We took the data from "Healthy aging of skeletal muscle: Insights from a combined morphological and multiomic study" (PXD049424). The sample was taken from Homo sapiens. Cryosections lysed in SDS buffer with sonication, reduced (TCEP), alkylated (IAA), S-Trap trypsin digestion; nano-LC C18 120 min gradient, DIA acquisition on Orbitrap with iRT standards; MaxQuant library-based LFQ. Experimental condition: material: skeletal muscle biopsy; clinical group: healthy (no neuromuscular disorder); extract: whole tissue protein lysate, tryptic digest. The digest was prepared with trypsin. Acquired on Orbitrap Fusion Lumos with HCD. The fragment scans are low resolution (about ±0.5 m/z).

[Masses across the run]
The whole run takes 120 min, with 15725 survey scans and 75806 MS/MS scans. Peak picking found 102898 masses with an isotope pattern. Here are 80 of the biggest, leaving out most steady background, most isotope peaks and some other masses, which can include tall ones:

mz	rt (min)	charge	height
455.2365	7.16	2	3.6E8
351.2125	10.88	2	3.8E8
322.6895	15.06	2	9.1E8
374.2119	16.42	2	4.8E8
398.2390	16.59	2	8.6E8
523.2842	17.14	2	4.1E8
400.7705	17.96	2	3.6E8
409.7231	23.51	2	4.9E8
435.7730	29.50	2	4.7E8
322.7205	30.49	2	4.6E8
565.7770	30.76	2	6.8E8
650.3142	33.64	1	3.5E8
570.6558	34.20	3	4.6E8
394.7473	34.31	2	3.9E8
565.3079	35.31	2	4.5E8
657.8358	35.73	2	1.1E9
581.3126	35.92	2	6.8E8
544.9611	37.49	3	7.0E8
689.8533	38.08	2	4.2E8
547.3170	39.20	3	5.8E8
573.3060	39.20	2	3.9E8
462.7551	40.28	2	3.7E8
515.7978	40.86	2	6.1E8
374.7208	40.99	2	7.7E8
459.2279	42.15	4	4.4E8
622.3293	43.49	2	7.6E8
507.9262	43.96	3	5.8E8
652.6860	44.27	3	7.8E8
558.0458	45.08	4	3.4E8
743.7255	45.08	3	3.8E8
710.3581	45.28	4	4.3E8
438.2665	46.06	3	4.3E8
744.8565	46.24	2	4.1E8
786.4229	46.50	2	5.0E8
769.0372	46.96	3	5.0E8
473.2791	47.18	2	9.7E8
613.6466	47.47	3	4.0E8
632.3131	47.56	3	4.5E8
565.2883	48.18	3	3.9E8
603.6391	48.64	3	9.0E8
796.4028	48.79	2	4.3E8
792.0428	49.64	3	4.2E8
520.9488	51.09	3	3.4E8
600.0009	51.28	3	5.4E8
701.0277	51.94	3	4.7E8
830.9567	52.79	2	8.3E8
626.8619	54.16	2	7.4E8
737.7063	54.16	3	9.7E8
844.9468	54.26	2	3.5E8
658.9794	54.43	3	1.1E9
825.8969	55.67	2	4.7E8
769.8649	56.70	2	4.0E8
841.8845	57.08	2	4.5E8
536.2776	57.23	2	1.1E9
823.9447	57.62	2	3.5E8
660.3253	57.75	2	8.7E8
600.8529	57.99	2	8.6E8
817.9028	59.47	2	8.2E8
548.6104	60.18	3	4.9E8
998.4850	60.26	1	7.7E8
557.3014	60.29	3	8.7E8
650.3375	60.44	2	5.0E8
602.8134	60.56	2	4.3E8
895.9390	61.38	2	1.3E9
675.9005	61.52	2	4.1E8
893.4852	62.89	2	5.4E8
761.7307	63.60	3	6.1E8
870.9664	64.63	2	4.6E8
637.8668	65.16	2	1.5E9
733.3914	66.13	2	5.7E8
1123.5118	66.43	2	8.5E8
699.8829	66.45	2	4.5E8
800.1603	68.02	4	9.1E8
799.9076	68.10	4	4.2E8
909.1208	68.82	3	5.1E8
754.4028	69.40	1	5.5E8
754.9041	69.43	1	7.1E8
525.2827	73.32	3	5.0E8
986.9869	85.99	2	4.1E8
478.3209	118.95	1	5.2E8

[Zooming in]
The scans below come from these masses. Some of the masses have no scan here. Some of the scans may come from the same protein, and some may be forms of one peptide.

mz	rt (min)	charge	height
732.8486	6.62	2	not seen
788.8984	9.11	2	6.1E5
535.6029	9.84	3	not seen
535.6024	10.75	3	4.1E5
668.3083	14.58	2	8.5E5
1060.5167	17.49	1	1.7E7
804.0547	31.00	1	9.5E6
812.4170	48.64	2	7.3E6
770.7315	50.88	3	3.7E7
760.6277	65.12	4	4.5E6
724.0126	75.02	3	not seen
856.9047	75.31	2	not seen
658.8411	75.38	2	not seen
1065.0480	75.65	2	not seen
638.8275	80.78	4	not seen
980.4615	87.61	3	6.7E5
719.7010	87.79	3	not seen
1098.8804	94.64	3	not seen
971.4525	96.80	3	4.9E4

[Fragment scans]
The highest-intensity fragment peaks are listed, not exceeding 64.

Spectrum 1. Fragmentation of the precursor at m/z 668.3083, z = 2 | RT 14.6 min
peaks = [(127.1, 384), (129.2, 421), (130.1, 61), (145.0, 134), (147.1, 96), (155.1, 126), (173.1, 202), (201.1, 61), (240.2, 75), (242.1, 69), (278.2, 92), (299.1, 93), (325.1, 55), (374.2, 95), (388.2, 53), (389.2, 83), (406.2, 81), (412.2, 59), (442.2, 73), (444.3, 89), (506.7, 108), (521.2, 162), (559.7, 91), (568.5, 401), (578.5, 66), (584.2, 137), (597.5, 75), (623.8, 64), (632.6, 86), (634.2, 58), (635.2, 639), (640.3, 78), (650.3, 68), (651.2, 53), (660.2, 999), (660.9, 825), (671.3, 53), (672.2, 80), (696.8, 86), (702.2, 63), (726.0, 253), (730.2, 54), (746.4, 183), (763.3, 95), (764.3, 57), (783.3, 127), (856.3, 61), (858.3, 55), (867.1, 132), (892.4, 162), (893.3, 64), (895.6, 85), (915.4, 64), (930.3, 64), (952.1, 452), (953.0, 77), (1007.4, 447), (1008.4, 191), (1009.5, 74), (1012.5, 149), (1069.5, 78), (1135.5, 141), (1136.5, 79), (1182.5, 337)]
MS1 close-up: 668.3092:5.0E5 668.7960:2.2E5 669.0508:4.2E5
Sequence: AEKDEEIDQMK (near certain)
Protein: Myosin-1 (MYH1, P12882)
Fragment assignments: 147.1 is y1, 278.2 is y2, 406.2 is y3, 521.2 is y4, 634.2 is y5, 763.3 is y6, 892.4 is y7, 1007.4 is y8, 1135.5 is y9, 568.5 is y9^2, 632.6 is y10^2, 201.1 is b2, 444.3 is b4, 702.2 is b6, 930.3 is b8, 129.2 is y1-H2O, 388.2 is y3-H2O, 389.2 is y3-NH3, 623.8 is y10-H2O^2, 173.1 is a2, 660.2 is precursor-NH3^2, 764.3 is y6+i, 893.3 is y7+i, 1008.4 is y8+i, 1136.5 is y9+i

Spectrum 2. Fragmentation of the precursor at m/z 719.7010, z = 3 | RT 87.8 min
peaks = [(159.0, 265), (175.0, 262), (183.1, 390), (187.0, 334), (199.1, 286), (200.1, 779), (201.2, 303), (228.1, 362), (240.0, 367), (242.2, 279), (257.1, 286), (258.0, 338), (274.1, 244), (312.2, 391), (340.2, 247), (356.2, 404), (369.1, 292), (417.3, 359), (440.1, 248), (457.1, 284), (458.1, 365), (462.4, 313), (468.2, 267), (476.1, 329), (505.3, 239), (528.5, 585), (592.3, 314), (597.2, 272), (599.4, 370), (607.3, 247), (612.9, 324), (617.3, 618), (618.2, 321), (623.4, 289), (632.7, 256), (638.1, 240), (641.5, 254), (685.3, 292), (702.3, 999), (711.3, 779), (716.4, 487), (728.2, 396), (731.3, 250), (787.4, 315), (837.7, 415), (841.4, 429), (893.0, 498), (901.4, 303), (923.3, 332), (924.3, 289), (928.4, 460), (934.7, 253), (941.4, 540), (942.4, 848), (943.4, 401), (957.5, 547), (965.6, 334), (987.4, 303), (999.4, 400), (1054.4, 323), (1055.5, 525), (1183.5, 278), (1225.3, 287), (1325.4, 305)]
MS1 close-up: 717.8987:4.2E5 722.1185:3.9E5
Sequence: NLQQEIS[Formyl]DLTEQIAEGGKR (toss-up); or NLQQEISDLT[Formyl]EQIAEGGKR (long shot)
These differ only in where the modification sits.
Protein: Myosin-1 (MYH1, P12882) (or a close relative)
Fragment assignments, assuming the first: 175.0 is y1, 417.3 is y4, 617.3 is y6, 987.4 is y9, 716.4 is y13^2, 837.7 is y15^2, 901.4 is y16^2, 965.6 is y17^2, 228.1 is b2, 356.2 is b3, 841.4 is b7, 641.5 is b11-H2O^2, 200.1 is a2, 618.2 is y6+i

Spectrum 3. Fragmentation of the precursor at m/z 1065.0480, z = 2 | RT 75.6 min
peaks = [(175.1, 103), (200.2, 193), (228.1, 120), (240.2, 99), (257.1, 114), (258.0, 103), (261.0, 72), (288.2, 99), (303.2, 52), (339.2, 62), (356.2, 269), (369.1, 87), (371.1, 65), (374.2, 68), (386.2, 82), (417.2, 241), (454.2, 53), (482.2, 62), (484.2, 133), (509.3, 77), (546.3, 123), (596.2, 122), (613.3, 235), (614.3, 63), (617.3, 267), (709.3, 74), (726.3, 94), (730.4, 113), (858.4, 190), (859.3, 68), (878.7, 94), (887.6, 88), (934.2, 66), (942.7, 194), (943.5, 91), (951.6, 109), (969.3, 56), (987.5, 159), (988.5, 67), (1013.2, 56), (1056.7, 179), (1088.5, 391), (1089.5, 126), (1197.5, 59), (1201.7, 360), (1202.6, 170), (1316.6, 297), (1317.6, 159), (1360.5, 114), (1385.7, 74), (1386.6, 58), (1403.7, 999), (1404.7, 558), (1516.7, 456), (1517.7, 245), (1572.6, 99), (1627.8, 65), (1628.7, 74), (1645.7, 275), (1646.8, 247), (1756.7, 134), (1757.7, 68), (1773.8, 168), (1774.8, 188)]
Sequence: NLQQEISDLTEQIAEGGKR (near certain)
Protein: Myosin-1 (MYH1, P12882) (or a close relative)
Fragment assignments: 175.1 is y1, 303.2 is y2, 417.2 is y4, 546.3 is y5, 617.3 is y6, 730.4 is y7, 858.4 is y8, 987.5 is y9, 1088.5 is y10, 1201.7 is y11, 1316.6 is y12, 1403.7 is y13, 1516.7 is y14, 1645.7 is y15, 1773.8 is y16, 887.6 is y16^2, 951.6 is y17^2, 228.1 is b2, 356.2 is b3, 484.2 is b4, 613.3 is b5, 726.3 is b6, 1385.7 is y13-H2O, 1627.8 is y15-H2O, 1628.7 is y15-NH3, 1756.7 is y16-NH3, 339.2 is b3-NH3, 596.2 is b5-NH3, 709.3 is b6-NH3, 200.2 is a2, 614.3 is b5+i, 859.3 is y8+i, 988.5 is y9+i, 1089.5 is y10+i, 1202.6 is y11+i, 1317.6 is y12+i, 1404.7 is y13+i, 1517.7 is y14+i, 1646.8 is y15+i, 1757.7 is y16-NH3+i, 1774.8 is y16+i

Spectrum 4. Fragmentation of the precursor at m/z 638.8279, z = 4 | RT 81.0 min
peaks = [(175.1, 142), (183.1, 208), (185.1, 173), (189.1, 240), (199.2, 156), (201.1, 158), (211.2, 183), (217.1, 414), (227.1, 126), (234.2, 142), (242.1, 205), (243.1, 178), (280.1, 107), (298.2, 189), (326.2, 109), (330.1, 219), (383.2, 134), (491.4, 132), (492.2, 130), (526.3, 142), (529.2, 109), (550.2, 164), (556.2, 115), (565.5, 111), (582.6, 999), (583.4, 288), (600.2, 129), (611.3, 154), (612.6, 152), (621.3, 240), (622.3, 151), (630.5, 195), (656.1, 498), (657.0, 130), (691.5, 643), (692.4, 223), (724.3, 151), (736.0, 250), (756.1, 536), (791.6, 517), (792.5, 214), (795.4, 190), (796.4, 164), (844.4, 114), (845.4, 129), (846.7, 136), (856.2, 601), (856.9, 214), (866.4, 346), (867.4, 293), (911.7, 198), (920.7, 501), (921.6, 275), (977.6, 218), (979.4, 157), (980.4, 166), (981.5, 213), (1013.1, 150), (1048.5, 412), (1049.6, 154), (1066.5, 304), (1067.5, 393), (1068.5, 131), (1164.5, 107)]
Sequence: SELQAALEEAEASLEHEEGKILR (near certain)
Protein: Myosin-1 (MYH1, P12882)
Fragment assignments: 175.1 is y1, 201.1 is y3^2, 844.4 is y7, 981.5 is y8, 491.4 is y8^2, 656.1 is y11^2, 691.5 is y12^2, 756.1 is y13^2, 791.6 is y14^2, 856.2 is y15^2, 920.7 is y16^2, 1048.5 is y19^2, 217.1 is b2, 330.1 is b3, 600.2 is b6, 383.2 is y3-H2O, 1067.5 is b20-H2O^2, 189.1 is a2, 529.2 is b5 or y4

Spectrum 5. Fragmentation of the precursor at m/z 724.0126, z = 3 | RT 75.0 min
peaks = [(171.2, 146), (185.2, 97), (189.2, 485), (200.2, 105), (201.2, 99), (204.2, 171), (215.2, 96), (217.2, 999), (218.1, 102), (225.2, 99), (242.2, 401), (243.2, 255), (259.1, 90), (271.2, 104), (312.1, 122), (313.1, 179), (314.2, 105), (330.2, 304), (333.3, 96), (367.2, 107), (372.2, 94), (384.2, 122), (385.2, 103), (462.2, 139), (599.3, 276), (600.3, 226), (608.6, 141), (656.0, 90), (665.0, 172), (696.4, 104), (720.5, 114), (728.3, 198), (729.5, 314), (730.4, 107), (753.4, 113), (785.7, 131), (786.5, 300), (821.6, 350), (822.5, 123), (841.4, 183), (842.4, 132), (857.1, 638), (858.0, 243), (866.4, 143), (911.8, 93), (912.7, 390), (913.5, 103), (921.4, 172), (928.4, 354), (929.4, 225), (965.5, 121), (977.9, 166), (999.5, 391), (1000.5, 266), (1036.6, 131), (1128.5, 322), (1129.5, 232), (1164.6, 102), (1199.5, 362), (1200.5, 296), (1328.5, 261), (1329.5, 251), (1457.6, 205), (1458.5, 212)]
Against scan 4, this peptide measures about 382.27 Da lighter. The peaks in common include that scan's b2 and b3. Shifted by that mass, divided by the ion's charge: that scan's y7 to 462.2 (y4 here), y8 to 599.3 (y5 here), y15^2 to 665.0 (y12^2 here), y16^2 to 729.5 (y13^2 here), y19^2 to 857.1 (y16^2 here).
Sequence: SELQAALEEAEASLEHEEGK (near certain)
Protein: Myosin-1 (MYH1, P12882)
Fragment assignments: 204.2 is y2, 333.3 is y3, 462.2 is y4, 599.3 is y5, 728.3 is y6, 841.4 is y7, 928.4 is y8, 999.5 is y9, 1128.5 is y10, 1199.5 is y11, 1328.5 is y12, 665.0 is y12^2, 1457.6 is y13, 729.5 is y13^2, 785.7 is y14^2, 821.6 is y15^2, 857.1 is y16^2, 921.4 is y17^2, 977.9 is y18^2, 217.2 is b2, 330.2 is b3, 720.5 is y13-H2O^2, 312.1 is b3-H2O, 696.4 is b7-NH3, 189.2 is a2, 929.4 is y8+i, 1000.5 is y9+i, 1129.5 is y10+i, 1200.5 is y11+i, 1458.5 is y13+i

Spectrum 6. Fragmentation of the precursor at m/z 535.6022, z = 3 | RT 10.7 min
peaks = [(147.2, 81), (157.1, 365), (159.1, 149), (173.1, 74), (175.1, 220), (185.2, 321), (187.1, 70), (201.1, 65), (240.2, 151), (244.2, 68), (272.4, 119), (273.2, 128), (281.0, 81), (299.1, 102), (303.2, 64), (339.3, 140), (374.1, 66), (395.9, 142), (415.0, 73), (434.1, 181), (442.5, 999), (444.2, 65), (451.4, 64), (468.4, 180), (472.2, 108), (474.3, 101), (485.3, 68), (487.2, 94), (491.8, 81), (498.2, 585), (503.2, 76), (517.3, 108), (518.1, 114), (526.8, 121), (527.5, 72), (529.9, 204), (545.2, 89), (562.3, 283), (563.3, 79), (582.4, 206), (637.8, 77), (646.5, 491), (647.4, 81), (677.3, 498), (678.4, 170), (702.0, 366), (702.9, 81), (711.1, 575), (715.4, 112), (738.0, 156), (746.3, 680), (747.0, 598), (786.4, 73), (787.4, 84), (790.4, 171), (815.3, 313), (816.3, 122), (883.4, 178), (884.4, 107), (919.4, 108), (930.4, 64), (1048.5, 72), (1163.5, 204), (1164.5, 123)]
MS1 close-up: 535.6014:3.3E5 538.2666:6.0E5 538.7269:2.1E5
Sequence: IAEKDEEIDQMKR (near certain)
Protein: Myosin-1 (MYH1, P12882)
Fragment assignments: 175.1 is y1, 303.2 is y2, 434.1 is y3, 562.3 is y4, 677.3 is y5, 339.3 is y5^2, 790.4 is y6, 395.9 is y6^2, 919.4 is y7, 1048.5 is y8, 1163.5 is y9, 582.4 is y9^2, 646.5 is y10^2, 711.1 is y11^2, 474.3 is y11^3, 746.3 is y12^2, 498.2 is y12^3, 185.2 is b2, 815.3 is b7, 451.4 is y7-H2O^2, 702.0 is y11-H2O^2, 157.1 is a2 or y1-H2O, 529.9 is precursor-H2O^3, 563.3 is y4+i, 678.4 is y5+i, 816.3 is b7+i, 1164.5 is y9+i

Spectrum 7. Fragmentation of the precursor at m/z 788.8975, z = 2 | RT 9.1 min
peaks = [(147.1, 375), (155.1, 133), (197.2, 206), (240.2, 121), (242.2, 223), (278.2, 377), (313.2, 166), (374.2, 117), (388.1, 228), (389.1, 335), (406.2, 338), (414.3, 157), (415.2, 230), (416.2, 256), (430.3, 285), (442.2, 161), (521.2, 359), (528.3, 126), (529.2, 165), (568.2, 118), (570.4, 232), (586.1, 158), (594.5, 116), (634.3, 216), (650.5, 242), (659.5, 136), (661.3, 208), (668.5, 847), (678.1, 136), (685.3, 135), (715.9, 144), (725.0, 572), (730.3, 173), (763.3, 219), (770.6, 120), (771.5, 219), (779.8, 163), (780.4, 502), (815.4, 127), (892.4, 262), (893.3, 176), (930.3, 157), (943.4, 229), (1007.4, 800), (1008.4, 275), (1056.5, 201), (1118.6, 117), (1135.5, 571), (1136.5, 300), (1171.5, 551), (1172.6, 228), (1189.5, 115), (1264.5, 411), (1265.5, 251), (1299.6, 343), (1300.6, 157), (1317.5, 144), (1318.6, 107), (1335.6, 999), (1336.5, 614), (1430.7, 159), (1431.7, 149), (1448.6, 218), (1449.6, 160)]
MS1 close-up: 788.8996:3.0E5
Compared with scan 1, the neutral mass is about 241.18 Da heavier. The peaks in common include scan 1's y3, y4, y5, y6, y7, y8, y9 and y9^2. Shifted by that mass: that scan's b2 to 442.2 (b4 here), b4 to 685.3 (b6 here), b6 to 943.4 (b8 here), b8 to 1171.5 (b10 here).
Sequence: KIAEKDEEIDQMK (near certain)
Protein: Myosin-1 (MYH1, P12882)
Fragment assignments: 147.1 is y1, 278.2 is y2, 406.2 is y3, 521.2 is y4, 634.3 is y5, 763.3 is y6, 892.4 is y7, 1007.4 is y8, 1135.5 is y9, 568.2 is y9^2, 1264.5 is y10, 1335.6 is y11, 668.5 is y11^2, 1448.6 is y12, 725.0 is y12^2, 242.2 is b2, 313.2 is b3, 442.2 is b4, 570.4 is b5, 685.3 is b6, 943.4 is b8, 1056.5 is b9, 1171.5 is b10, 1299.6 is b11, 650.5 is b11^2, 1430.7 is b12, 388.1 is y3-H2O, 389.1 is y3-NH3, 1317.5 is y11-H2O, 414.3 is a4, 715.9 is b12^2 or y12-H2O^2, 779.8 is precursor-H2O^2, 893.3 is y7+i, 1008.4 is y8+i, 1136.5 is y9+i, 1172.6 is b10+i, 1265.5 is y10+i, 1300.6 is b11+i, 1336.5 is y11+i, 1449.6 is y12+i

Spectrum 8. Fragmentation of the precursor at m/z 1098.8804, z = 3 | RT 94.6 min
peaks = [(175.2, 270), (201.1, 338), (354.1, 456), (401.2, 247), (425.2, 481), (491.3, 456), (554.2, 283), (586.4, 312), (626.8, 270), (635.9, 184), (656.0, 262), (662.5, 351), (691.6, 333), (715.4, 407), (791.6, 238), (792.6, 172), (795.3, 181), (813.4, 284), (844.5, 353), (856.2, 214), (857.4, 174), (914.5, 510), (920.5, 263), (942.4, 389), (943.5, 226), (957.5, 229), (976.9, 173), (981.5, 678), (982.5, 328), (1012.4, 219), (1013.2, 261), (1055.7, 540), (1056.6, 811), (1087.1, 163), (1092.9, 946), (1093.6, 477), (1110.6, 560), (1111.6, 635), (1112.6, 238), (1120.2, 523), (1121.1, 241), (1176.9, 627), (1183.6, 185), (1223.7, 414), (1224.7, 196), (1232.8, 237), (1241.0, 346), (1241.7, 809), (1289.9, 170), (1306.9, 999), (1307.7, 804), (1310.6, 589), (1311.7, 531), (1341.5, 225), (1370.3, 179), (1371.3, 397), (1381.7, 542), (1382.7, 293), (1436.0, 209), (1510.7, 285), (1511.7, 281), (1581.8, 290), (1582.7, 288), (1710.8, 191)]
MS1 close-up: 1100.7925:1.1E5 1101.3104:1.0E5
Against scan 4, this peptide measures about 742.34 Da heavier. Shared peaks include scan 4's y7, y8, y8^2, y11^2, y12^2, y14^2, y15^2 and y16^2.
Sequence: QVEQ[Deamidated]EKSELQAALEEAEASLEHEEGKILR (likely)
Protein: Myosin-1 (MYH1, P12882), if the peptide is right
Fragment assignments: 175.2 is y1, 401.2 is y3, 201.1 is y3^2, 586.4 is y5, 715.4 is y6, 844.5 is y7, 981.5 is y8, 491.3 is y8^2, 1110.6 is y9, 1223.7 is y10, 1310.6 is y11, 656.0 is y11^2, 1381.7 is y12, 691.6 is y12^2, 1510.7 is y13, 1581.8 is y14, 791.6 is y14^2, 1710.8 is y15, 856.2 is y15^2, 920.5 is y16^2, 976.9 is y17^2, 1012.4 is y18^2, 957.5 is b17^2, 813.4 is b7-NH3, 1183.6 is b10-NH3, 982.5 is y8+i, 1224.7 is y10+i, 1311.7 is y11+i, 1382.7 is y12+i, 1511.7 is y13+i, 1582.7 is y14+i

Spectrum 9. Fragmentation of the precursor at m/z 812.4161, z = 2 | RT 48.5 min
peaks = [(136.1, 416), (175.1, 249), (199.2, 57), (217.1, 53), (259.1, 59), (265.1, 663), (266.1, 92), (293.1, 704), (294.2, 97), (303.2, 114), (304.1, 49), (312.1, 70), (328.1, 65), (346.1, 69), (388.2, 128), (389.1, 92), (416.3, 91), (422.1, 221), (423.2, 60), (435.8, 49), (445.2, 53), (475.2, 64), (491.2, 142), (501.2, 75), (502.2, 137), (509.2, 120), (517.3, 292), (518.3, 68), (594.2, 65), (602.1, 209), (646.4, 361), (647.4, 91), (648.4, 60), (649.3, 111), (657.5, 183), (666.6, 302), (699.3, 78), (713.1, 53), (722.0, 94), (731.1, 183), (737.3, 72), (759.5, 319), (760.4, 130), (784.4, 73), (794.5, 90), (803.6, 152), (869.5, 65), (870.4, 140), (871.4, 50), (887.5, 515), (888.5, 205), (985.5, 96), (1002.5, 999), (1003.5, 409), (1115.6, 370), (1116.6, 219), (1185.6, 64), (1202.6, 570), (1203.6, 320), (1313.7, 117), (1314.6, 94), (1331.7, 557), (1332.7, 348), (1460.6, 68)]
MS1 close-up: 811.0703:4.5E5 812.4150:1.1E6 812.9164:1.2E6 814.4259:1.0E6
Sequence: YEESLDQLETLKR (near certain)
Protein: Myosin-1 (MYH1, P12882) (or a close relative)
Fragment assignments: 175.1 is y1, 303.2 is y2, 416.3 is y3, 517.3 is y4, 646.4 is y5, 759.5 is y6, 887.5 is y7, 1002.5 is y8, 1115.6 is y9, 1202.6 is y10, 602.1 is y10^2, 1331.7 is y11, 666.6 is y11^2, 1460.6 is y12, 731.1 is y12^2, 293.1 is b2, 422.1 is b3, 509.2 is b4, 737.3 is b6, 869.5 is y7-H2O, 870.4 is y7-NH3, 985.5 is y8-NH3, 1185.6 is y10-NH3, 1313.7 is y11-H2O, 657.5 is y11-H2O^2, 722.0 is y12-H2O^2, 491.2 is b4-H2O, 265.1 is a2, 594.2 is a5, 803.6 is precursor-H2O^2, 423.2 is b3+i, 518.3 is y4+i, 647.4 is y5+i, 760.4 is y6+i, 871.4 is y7-NH3+i, 888.5 is y7+i, 1003.5 is y8+i, 1116.6 is y9+i, 1203.6 is y10+i, 1314.6 is y11-H2O+i, 1332.7 is y11+i

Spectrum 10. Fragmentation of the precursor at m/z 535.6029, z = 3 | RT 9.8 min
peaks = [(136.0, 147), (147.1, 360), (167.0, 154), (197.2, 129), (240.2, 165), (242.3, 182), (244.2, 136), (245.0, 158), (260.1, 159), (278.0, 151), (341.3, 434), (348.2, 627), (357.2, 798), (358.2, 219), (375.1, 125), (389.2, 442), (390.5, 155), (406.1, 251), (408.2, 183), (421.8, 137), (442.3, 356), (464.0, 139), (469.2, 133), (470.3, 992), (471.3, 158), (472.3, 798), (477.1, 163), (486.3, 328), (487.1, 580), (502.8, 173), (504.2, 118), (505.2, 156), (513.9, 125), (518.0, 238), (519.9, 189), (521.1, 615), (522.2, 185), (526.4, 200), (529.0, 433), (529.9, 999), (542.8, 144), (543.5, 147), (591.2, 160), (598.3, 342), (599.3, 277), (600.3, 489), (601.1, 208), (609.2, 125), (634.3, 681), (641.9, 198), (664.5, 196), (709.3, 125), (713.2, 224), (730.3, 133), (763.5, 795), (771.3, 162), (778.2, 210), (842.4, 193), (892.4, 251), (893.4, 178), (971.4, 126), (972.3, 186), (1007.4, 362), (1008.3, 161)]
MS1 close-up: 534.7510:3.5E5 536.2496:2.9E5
Relative to scan 7, this peptide measures about 28.01 Da heavier. The peaks in common include that scan's y1, y2, y3, y4, y5, y6, y7 and y8. Shifted by that mass: that scan's b3 to 341.3, b4 to 470.3, b5 to 598.3, b6 to 713.2, b8 to 971.4.
Sequence: [Formyl]-KIAEKDEEIDQMK (likely); or KIAEK[Formyl]DEEIDQMK (long shot)
These differ only in where the modification sits.
Protein: Myosin-1 (MYH1, P12882), if the peptide is right
Fragment assignments, assuming the first: 147.1 is y1, 278.0 is y2, 406.1 is y3, 521.1 is y4, 634.3 is y5, 763.5 is y6, 892.4 is y7, 1007.4 is y8, 341.3 is b3, 470.3 is b4, 598.3 is b5, 713.2 is b6, 357.2 is b6^2, 842.4 is b7, 421.8 is b7^2, 971.4 is b8, 486.3 is b8^2, 542.8 is b9^2, 600.3 is b10^2, 664.5 is b11^2, 730.3 is b12^2, 487.1 is b12^3, 260.1 is y2-H2O, 348.2 is b6-H2O^2, 504.2 is y8^2 or y4-NH3, 529.9 is precursor-H2O^3, 471.3 is b4+i, 522.2 is y4+i, 893.4 is y7+i, 1008.3 is y8+i

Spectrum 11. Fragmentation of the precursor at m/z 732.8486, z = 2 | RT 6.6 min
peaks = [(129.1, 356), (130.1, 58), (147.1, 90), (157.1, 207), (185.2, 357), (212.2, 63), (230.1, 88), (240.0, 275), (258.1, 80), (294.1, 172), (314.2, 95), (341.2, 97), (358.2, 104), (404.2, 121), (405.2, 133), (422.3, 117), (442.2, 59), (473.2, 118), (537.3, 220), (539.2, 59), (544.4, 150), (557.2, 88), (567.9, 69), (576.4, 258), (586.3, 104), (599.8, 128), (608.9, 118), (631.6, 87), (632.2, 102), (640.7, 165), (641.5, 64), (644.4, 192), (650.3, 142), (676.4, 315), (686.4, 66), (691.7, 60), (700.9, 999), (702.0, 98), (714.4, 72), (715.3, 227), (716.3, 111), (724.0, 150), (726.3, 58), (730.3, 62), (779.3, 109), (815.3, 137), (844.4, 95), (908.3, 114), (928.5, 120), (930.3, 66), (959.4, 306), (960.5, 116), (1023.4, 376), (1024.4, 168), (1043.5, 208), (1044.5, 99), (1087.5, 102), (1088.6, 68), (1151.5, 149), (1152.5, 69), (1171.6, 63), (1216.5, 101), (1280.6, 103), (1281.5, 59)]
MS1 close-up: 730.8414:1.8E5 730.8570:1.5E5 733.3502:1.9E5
Against scan 7, the neutral mass is about 112.10 Da lighter. The peaks in common include that scan's y1. Moved by the same mass: that scan's y3 to 294.1 (y2 here), y9 to 1023.4 (y8 here).
Sequence: IAEKDEEIDQM[Oxidation]K (near certain)
Protein: Myosin-1 (MYH1, P12882)
Fragment assignments: 147.1 is y1, 294.1 is y2, 422.3 is y3, 537.3 is y4, 650.3 is y5, 779.3 is y6, 908.3 is y7, 1023.4 is y8, 1151.5 is y9, 576.4 is y9^2, 1280.6 is y10, 640.7 is y10^2, 676.4 is y11^2, 185.2 is b2, 314.2 is b3, 442.2 is b4, 557.2 is b5, 686.4 is b6, 815.3 is b7, 928.5 is b8, 1043.5 is b9, 1171.6 is b10, 586.3 is b10^2, 129.1 is y1-H2O, 404.2 is y3-H2O, 405.2 is y3-NH3, 539.2 is b5-H2O, 157.1 is a2, 724.0 is precursor-H2O^2, 1024.4 is y8+i, 1044.5 is b9+i, 1152.5 is y9+i, 1281.5 is y10+i

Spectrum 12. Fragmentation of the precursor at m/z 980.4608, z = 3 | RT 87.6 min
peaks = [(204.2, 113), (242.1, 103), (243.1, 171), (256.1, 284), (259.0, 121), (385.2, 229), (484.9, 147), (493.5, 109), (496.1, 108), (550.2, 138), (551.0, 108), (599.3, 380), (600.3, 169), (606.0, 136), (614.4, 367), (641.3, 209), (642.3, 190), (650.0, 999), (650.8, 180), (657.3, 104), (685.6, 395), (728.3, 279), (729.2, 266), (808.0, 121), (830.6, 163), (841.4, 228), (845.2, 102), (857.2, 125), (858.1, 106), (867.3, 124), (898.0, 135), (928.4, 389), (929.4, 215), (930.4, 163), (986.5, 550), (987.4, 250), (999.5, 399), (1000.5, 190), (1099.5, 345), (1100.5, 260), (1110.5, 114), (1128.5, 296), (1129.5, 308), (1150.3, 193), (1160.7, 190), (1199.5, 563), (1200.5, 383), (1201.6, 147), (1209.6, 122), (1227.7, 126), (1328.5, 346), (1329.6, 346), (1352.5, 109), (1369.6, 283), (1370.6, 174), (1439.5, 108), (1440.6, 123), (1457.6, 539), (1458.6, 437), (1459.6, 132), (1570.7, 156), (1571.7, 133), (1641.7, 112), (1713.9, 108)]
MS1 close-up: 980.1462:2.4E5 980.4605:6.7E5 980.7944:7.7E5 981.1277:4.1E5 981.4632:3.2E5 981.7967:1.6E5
Sequence: no peptide assigned

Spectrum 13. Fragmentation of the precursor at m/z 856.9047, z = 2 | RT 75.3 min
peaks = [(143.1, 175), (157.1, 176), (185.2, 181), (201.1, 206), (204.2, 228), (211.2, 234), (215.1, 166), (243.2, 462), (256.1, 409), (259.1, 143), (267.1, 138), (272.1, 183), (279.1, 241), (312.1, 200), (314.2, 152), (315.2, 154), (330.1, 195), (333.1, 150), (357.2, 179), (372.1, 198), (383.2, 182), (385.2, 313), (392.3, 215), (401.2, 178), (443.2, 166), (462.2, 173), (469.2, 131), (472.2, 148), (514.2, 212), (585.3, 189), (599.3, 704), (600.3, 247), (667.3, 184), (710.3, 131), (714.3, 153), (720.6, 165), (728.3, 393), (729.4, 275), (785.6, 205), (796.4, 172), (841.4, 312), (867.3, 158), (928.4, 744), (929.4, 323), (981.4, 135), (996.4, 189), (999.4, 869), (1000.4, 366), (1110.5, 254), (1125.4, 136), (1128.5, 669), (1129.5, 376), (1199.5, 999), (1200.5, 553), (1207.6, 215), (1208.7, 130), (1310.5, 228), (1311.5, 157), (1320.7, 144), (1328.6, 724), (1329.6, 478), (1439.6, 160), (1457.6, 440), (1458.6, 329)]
Against scan 5, this peptide measures about 457.22 Da lighter. Recurring here: scan 5's y6, y7, y8, y9, y10, y11, y12 and y13.
Sequence: AALEEAEASLEHEEGK (near certain)
Protein: Myosin-1 (MYH1, P12882) (or a close relative)
Fragment assignments: 204.2 is y2, 333.1 is y3, 462.2 is y4, 599.3 is y5, 728.3 is y6, 841.4 is y7, 928.4 is y8, 999.4 is y9, 1128.5 is y10, 1199.5 is y11, 1328.6 is y12, 1457.6 is y13, 143.1 is b2, 256.1 is b3, 385.2 is b4, 514.2 is b5, 585.3 is b6, 714.3 is b7, 315.2 is y3-H2O, 710.3 is y6-H2O, 981.4 is y9-H2O, 1110.5 is y10-H2O, 1310.5 is y12-H2O, 1439.6 is y13-H2O, 357.2 is a4, 929.4 is y8+i, 1000.4 is y9+i, 1129.5 is y10+i, 1200.5 is y11+i, 1311.5 is y12-H2O+i, 1329.6 is y12+i, 1458.6 is y13+i

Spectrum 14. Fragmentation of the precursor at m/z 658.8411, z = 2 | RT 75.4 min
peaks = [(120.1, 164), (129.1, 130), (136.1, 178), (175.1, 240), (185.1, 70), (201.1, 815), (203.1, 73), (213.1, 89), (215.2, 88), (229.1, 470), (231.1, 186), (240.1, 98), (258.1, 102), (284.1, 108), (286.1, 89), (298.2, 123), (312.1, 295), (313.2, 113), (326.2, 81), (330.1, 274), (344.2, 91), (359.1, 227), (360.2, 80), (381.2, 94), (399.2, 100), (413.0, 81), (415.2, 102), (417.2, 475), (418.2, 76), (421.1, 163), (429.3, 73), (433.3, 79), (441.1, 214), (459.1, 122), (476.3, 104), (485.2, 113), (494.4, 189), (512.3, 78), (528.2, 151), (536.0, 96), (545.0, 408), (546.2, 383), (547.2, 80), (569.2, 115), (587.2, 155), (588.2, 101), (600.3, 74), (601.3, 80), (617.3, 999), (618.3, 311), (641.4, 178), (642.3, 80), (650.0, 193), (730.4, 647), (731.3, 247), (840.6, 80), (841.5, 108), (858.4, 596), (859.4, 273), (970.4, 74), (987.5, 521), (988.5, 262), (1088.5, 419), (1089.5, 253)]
Relative to scan 3, this peptide measures about 812.41 Da lighter. Recurring here: scan 3's y1, y4, y6, y7, y8, y9 and y10. Moved by the same mass, divided by the ion's charge: that scan's y17^2 to 545.0 (y10^2 here).
Sequence: DLTEQIAEGGKR (near certain)
Protein: Myosin-1 (MYH1, P12882) (or a close relative)
Fragment assignments: 175.1 is y1, 360.2 is y3, 417.2 is y4, 617.3 is y6, 730.4 is y7, 858.4 is y8, 987.5 is y9, 494.4 is y9^2, 1088.5 is y10, 545.0 is y10^2, 601.3 is y11^2, 229.1 is b2, 330.1 is b3, 459.1 is b4, 587.2 is b5, 399.2 is y4-H2O, 528.2 is y5-H2O, 600.3 is y6-NH3, 841.5 is y8-NH3, 970.4 is y9-NH3, 312.1 is b3-H2O, 441.1 is b4-H2O, 569.2 is b5-H2O, 201.1 is a2, 650.0 is precursor-H2O^2, 418.2 is y4+i, 618.3 is y6+i, 731.3 is y7+i, 859.4 is y8+i, 988.5 is y9+i, 1089.5 is y10+i

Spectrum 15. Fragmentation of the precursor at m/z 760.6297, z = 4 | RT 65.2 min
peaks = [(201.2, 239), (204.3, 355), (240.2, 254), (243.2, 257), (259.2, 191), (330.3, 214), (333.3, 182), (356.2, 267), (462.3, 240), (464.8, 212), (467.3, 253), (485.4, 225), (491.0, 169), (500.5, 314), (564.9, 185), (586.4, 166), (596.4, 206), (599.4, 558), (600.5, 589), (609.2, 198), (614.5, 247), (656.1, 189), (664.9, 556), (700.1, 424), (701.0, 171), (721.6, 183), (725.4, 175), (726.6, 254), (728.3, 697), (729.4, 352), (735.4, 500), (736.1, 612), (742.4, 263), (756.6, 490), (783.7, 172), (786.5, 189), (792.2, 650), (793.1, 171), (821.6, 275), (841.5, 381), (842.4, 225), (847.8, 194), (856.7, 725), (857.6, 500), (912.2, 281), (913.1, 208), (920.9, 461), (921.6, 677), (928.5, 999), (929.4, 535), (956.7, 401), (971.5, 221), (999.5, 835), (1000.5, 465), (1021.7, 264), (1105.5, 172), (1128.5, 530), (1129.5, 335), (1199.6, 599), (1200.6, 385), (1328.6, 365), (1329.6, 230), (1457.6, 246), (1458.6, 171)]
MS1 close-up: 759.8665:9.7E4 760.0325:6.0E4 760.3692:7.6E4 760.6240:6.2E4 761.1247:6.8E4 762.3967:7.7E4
Relative to scan 5, this peptide measures about 869.47 Da heavier. Shared peaks include scan 5's y6, y7, y8, y9, y10, y12, y13 and y15^2.
Sequence: KQVEQEKSELQAALEEAEASLEHEEGK (very likely)
Protein: Myosin-1 (MYH1, P12882)
Fragment assignments: 204.3 is y2, 333.3 is y3, 462.3 is y4, 599.4 is y5, 728.3 is y6, 841.5 is y7, 928.5 is y8, 464.8 is y8^2, 999.5 is y9, 500.5 is y9^2, 1128.5 is y10, 564.9 is y10^2, 1328.6 is y12, 1457.6 is y13, 821.6 is y15^2, 971.5 is y26^3, 356.2 is b3, 485.4 is b4, 243.2 is b4^2, 742.4 is b6, 700.1 is b12^2, 735.4 is b13^2, 491.0 is b13^3, 792.2 is b14^2, 956.7 is b17^2, 240.2 is b2-NH3, 467.3 is b4-H2O, 596.4 is b5-NH3, 725.4 is b6-NH3, 726.6 is b13-H2O^2, 600.5 is b10^2 or y11^2, 614.5 is y17^3 or b16^3, 856.7 is b15^2 or y16^2, 920.9 is y17^2 or b16^2, 1199.6 is y11 or b10, 842.4 is y7+i, 929.4 is y8+i, 1000.5 is y9+i, 1129.5 is y10+i, 1329.6 is y12+i, 1458.6 is y13+i

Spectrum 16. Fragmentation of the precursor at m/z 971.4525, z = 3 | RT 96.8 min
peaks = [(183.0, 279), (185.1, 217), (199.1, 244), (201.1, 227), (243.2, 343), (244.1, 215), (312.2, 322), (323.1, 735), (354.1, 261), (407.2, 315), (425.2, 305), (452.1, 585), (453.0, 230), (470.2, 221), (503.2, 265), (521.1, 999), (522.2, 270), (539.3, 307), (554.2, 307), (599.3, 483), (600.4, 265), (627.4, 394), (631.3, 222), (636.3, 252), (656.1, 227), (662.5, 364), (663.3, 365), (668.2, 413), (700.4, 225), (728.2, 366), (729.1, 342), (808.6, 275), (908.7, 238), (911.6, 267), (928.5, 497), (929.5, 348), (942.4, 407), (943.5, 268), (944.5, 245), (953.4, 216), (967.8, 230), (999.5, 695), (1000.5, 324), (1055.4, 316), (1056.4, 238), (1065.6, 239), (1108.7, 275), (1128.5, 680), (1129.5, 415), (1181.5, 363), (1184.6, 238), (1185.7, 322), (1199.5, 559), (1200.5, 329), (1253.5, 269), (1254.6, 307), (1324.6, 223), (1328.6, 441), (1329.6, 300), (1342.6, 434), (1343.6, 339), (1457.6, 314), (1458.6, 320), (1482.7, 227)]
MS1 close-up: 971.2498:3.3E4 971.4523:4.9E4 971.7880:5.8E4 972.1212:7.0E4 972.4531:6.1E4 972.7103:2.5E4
Relative to scan 15, the neutral mass is about 127.15 Da lighter. Recurring here: that scan's y5, y6, y8, y9, y10, y12 and y13. Shifted by that mass, divided by the ion's charge: scan 15's b12^2 to 636.3 (b11^2 here).
Sequence: QVEQ[Deamidated]EKSELQAALEEAEASLEHEEGK (toss-up); or Q[Deamidated]VEQEKSELQAALEEAEASLEHEEGK (long shot); or QVEQEKSELQ[Deamidated]AALEEAEASLEHEEGK (long shot)
These differ only in where the modification sits.
Protein: Myosin-1 (MYH1, P12882)
Fragment assignments, assuming the first: 599.3 is y5, 728.2 is y6, 928.5 is y8, 999.5 is y9, 1128.5 is y10, 1199.5 is y11, 1328.6 is y12, 1457.6 is y13, 636.3 is b11^2, 1342.6 is b12, 942.4 is b8-NH3, 1055.4 is b9-NH3, 1253.5 is b11-H2O, 1254.6 is b11-NH3, 1324.6 is b12-H2O, 929.5 is y8+i, 943.5 is b8-NH3+i, 1000.5 is y9+i, 1056.4 is b9-NH3+i, 1129.5 is y10+i, 1329.6 is y12+i, 1343.6 is b12+i, 1458.6 is y13+i

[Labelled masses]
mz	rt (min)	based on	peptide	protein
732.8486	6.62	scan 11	IAEKDEEIDQM[Oxidation]K	MYH1
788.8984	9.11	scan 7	KIAEKDEEIDQMK	MYH1
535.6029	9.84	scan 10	[Formyl]-KIAEKDEEIDQMK (uncertain)	MYH1, if the peptide is right
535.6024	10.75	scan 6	IAEKDEEIDQMKR	MYH1
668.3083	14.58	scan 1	AEKDEEIDQMK	MYH1
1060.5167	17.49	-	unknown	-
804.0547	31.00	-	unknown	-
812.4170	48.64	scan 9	YEESLDQLETLKR	MYH1 (or a close relative)
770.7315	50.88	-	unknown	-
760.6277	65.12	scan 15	KQVEQEKSELQAALEEAEASLEHEEGK	MYH1
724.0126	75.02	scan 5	SELQAALEEAEASLEHEEGK	MYH1
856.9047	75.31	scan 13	AALEEAEASLEHEEGK	MYH1 (or a close relative)
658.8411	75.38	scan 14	DLTEQIAEGGKR	MYH1 (or a close relative)
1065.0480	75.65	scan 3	NLQQEISDLTEQIAEGGKR	MYH1 (or a close relative)
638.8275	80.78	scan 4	SELQAALEEAEASLEHEEGKILR	MYH1
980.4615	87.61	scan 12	unknown	-
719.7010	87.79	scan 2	NLQQEIS[Formyl]DLTEQIAEGGKR (site uncertain)	MYH1 (or a close relative)
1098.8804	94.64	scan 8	QVEQ[Deamidated]EKSELQAALEEAEASLEHEEGKILR (uncertain)	MYH1, if the peptide is right
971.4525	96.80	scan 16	QVEQ[Deamidated]EKSELQAALEEAEASLEHEEGK (site uncertain)	MYH1

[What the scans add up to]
- Scans 1, 2, 3, 4, 5, 6, 7, 9, 11, 13, 14, 15 and 16: 12 peptides of Myosin-1 (MYH1, P12882). These scans cover residues 1492-1504, 1508-1526, 1535-1564 and 1579-1592 of its 1939 residues. 4 of the peptides could also come from a close relative. Scans 8 and 10 may belong here too.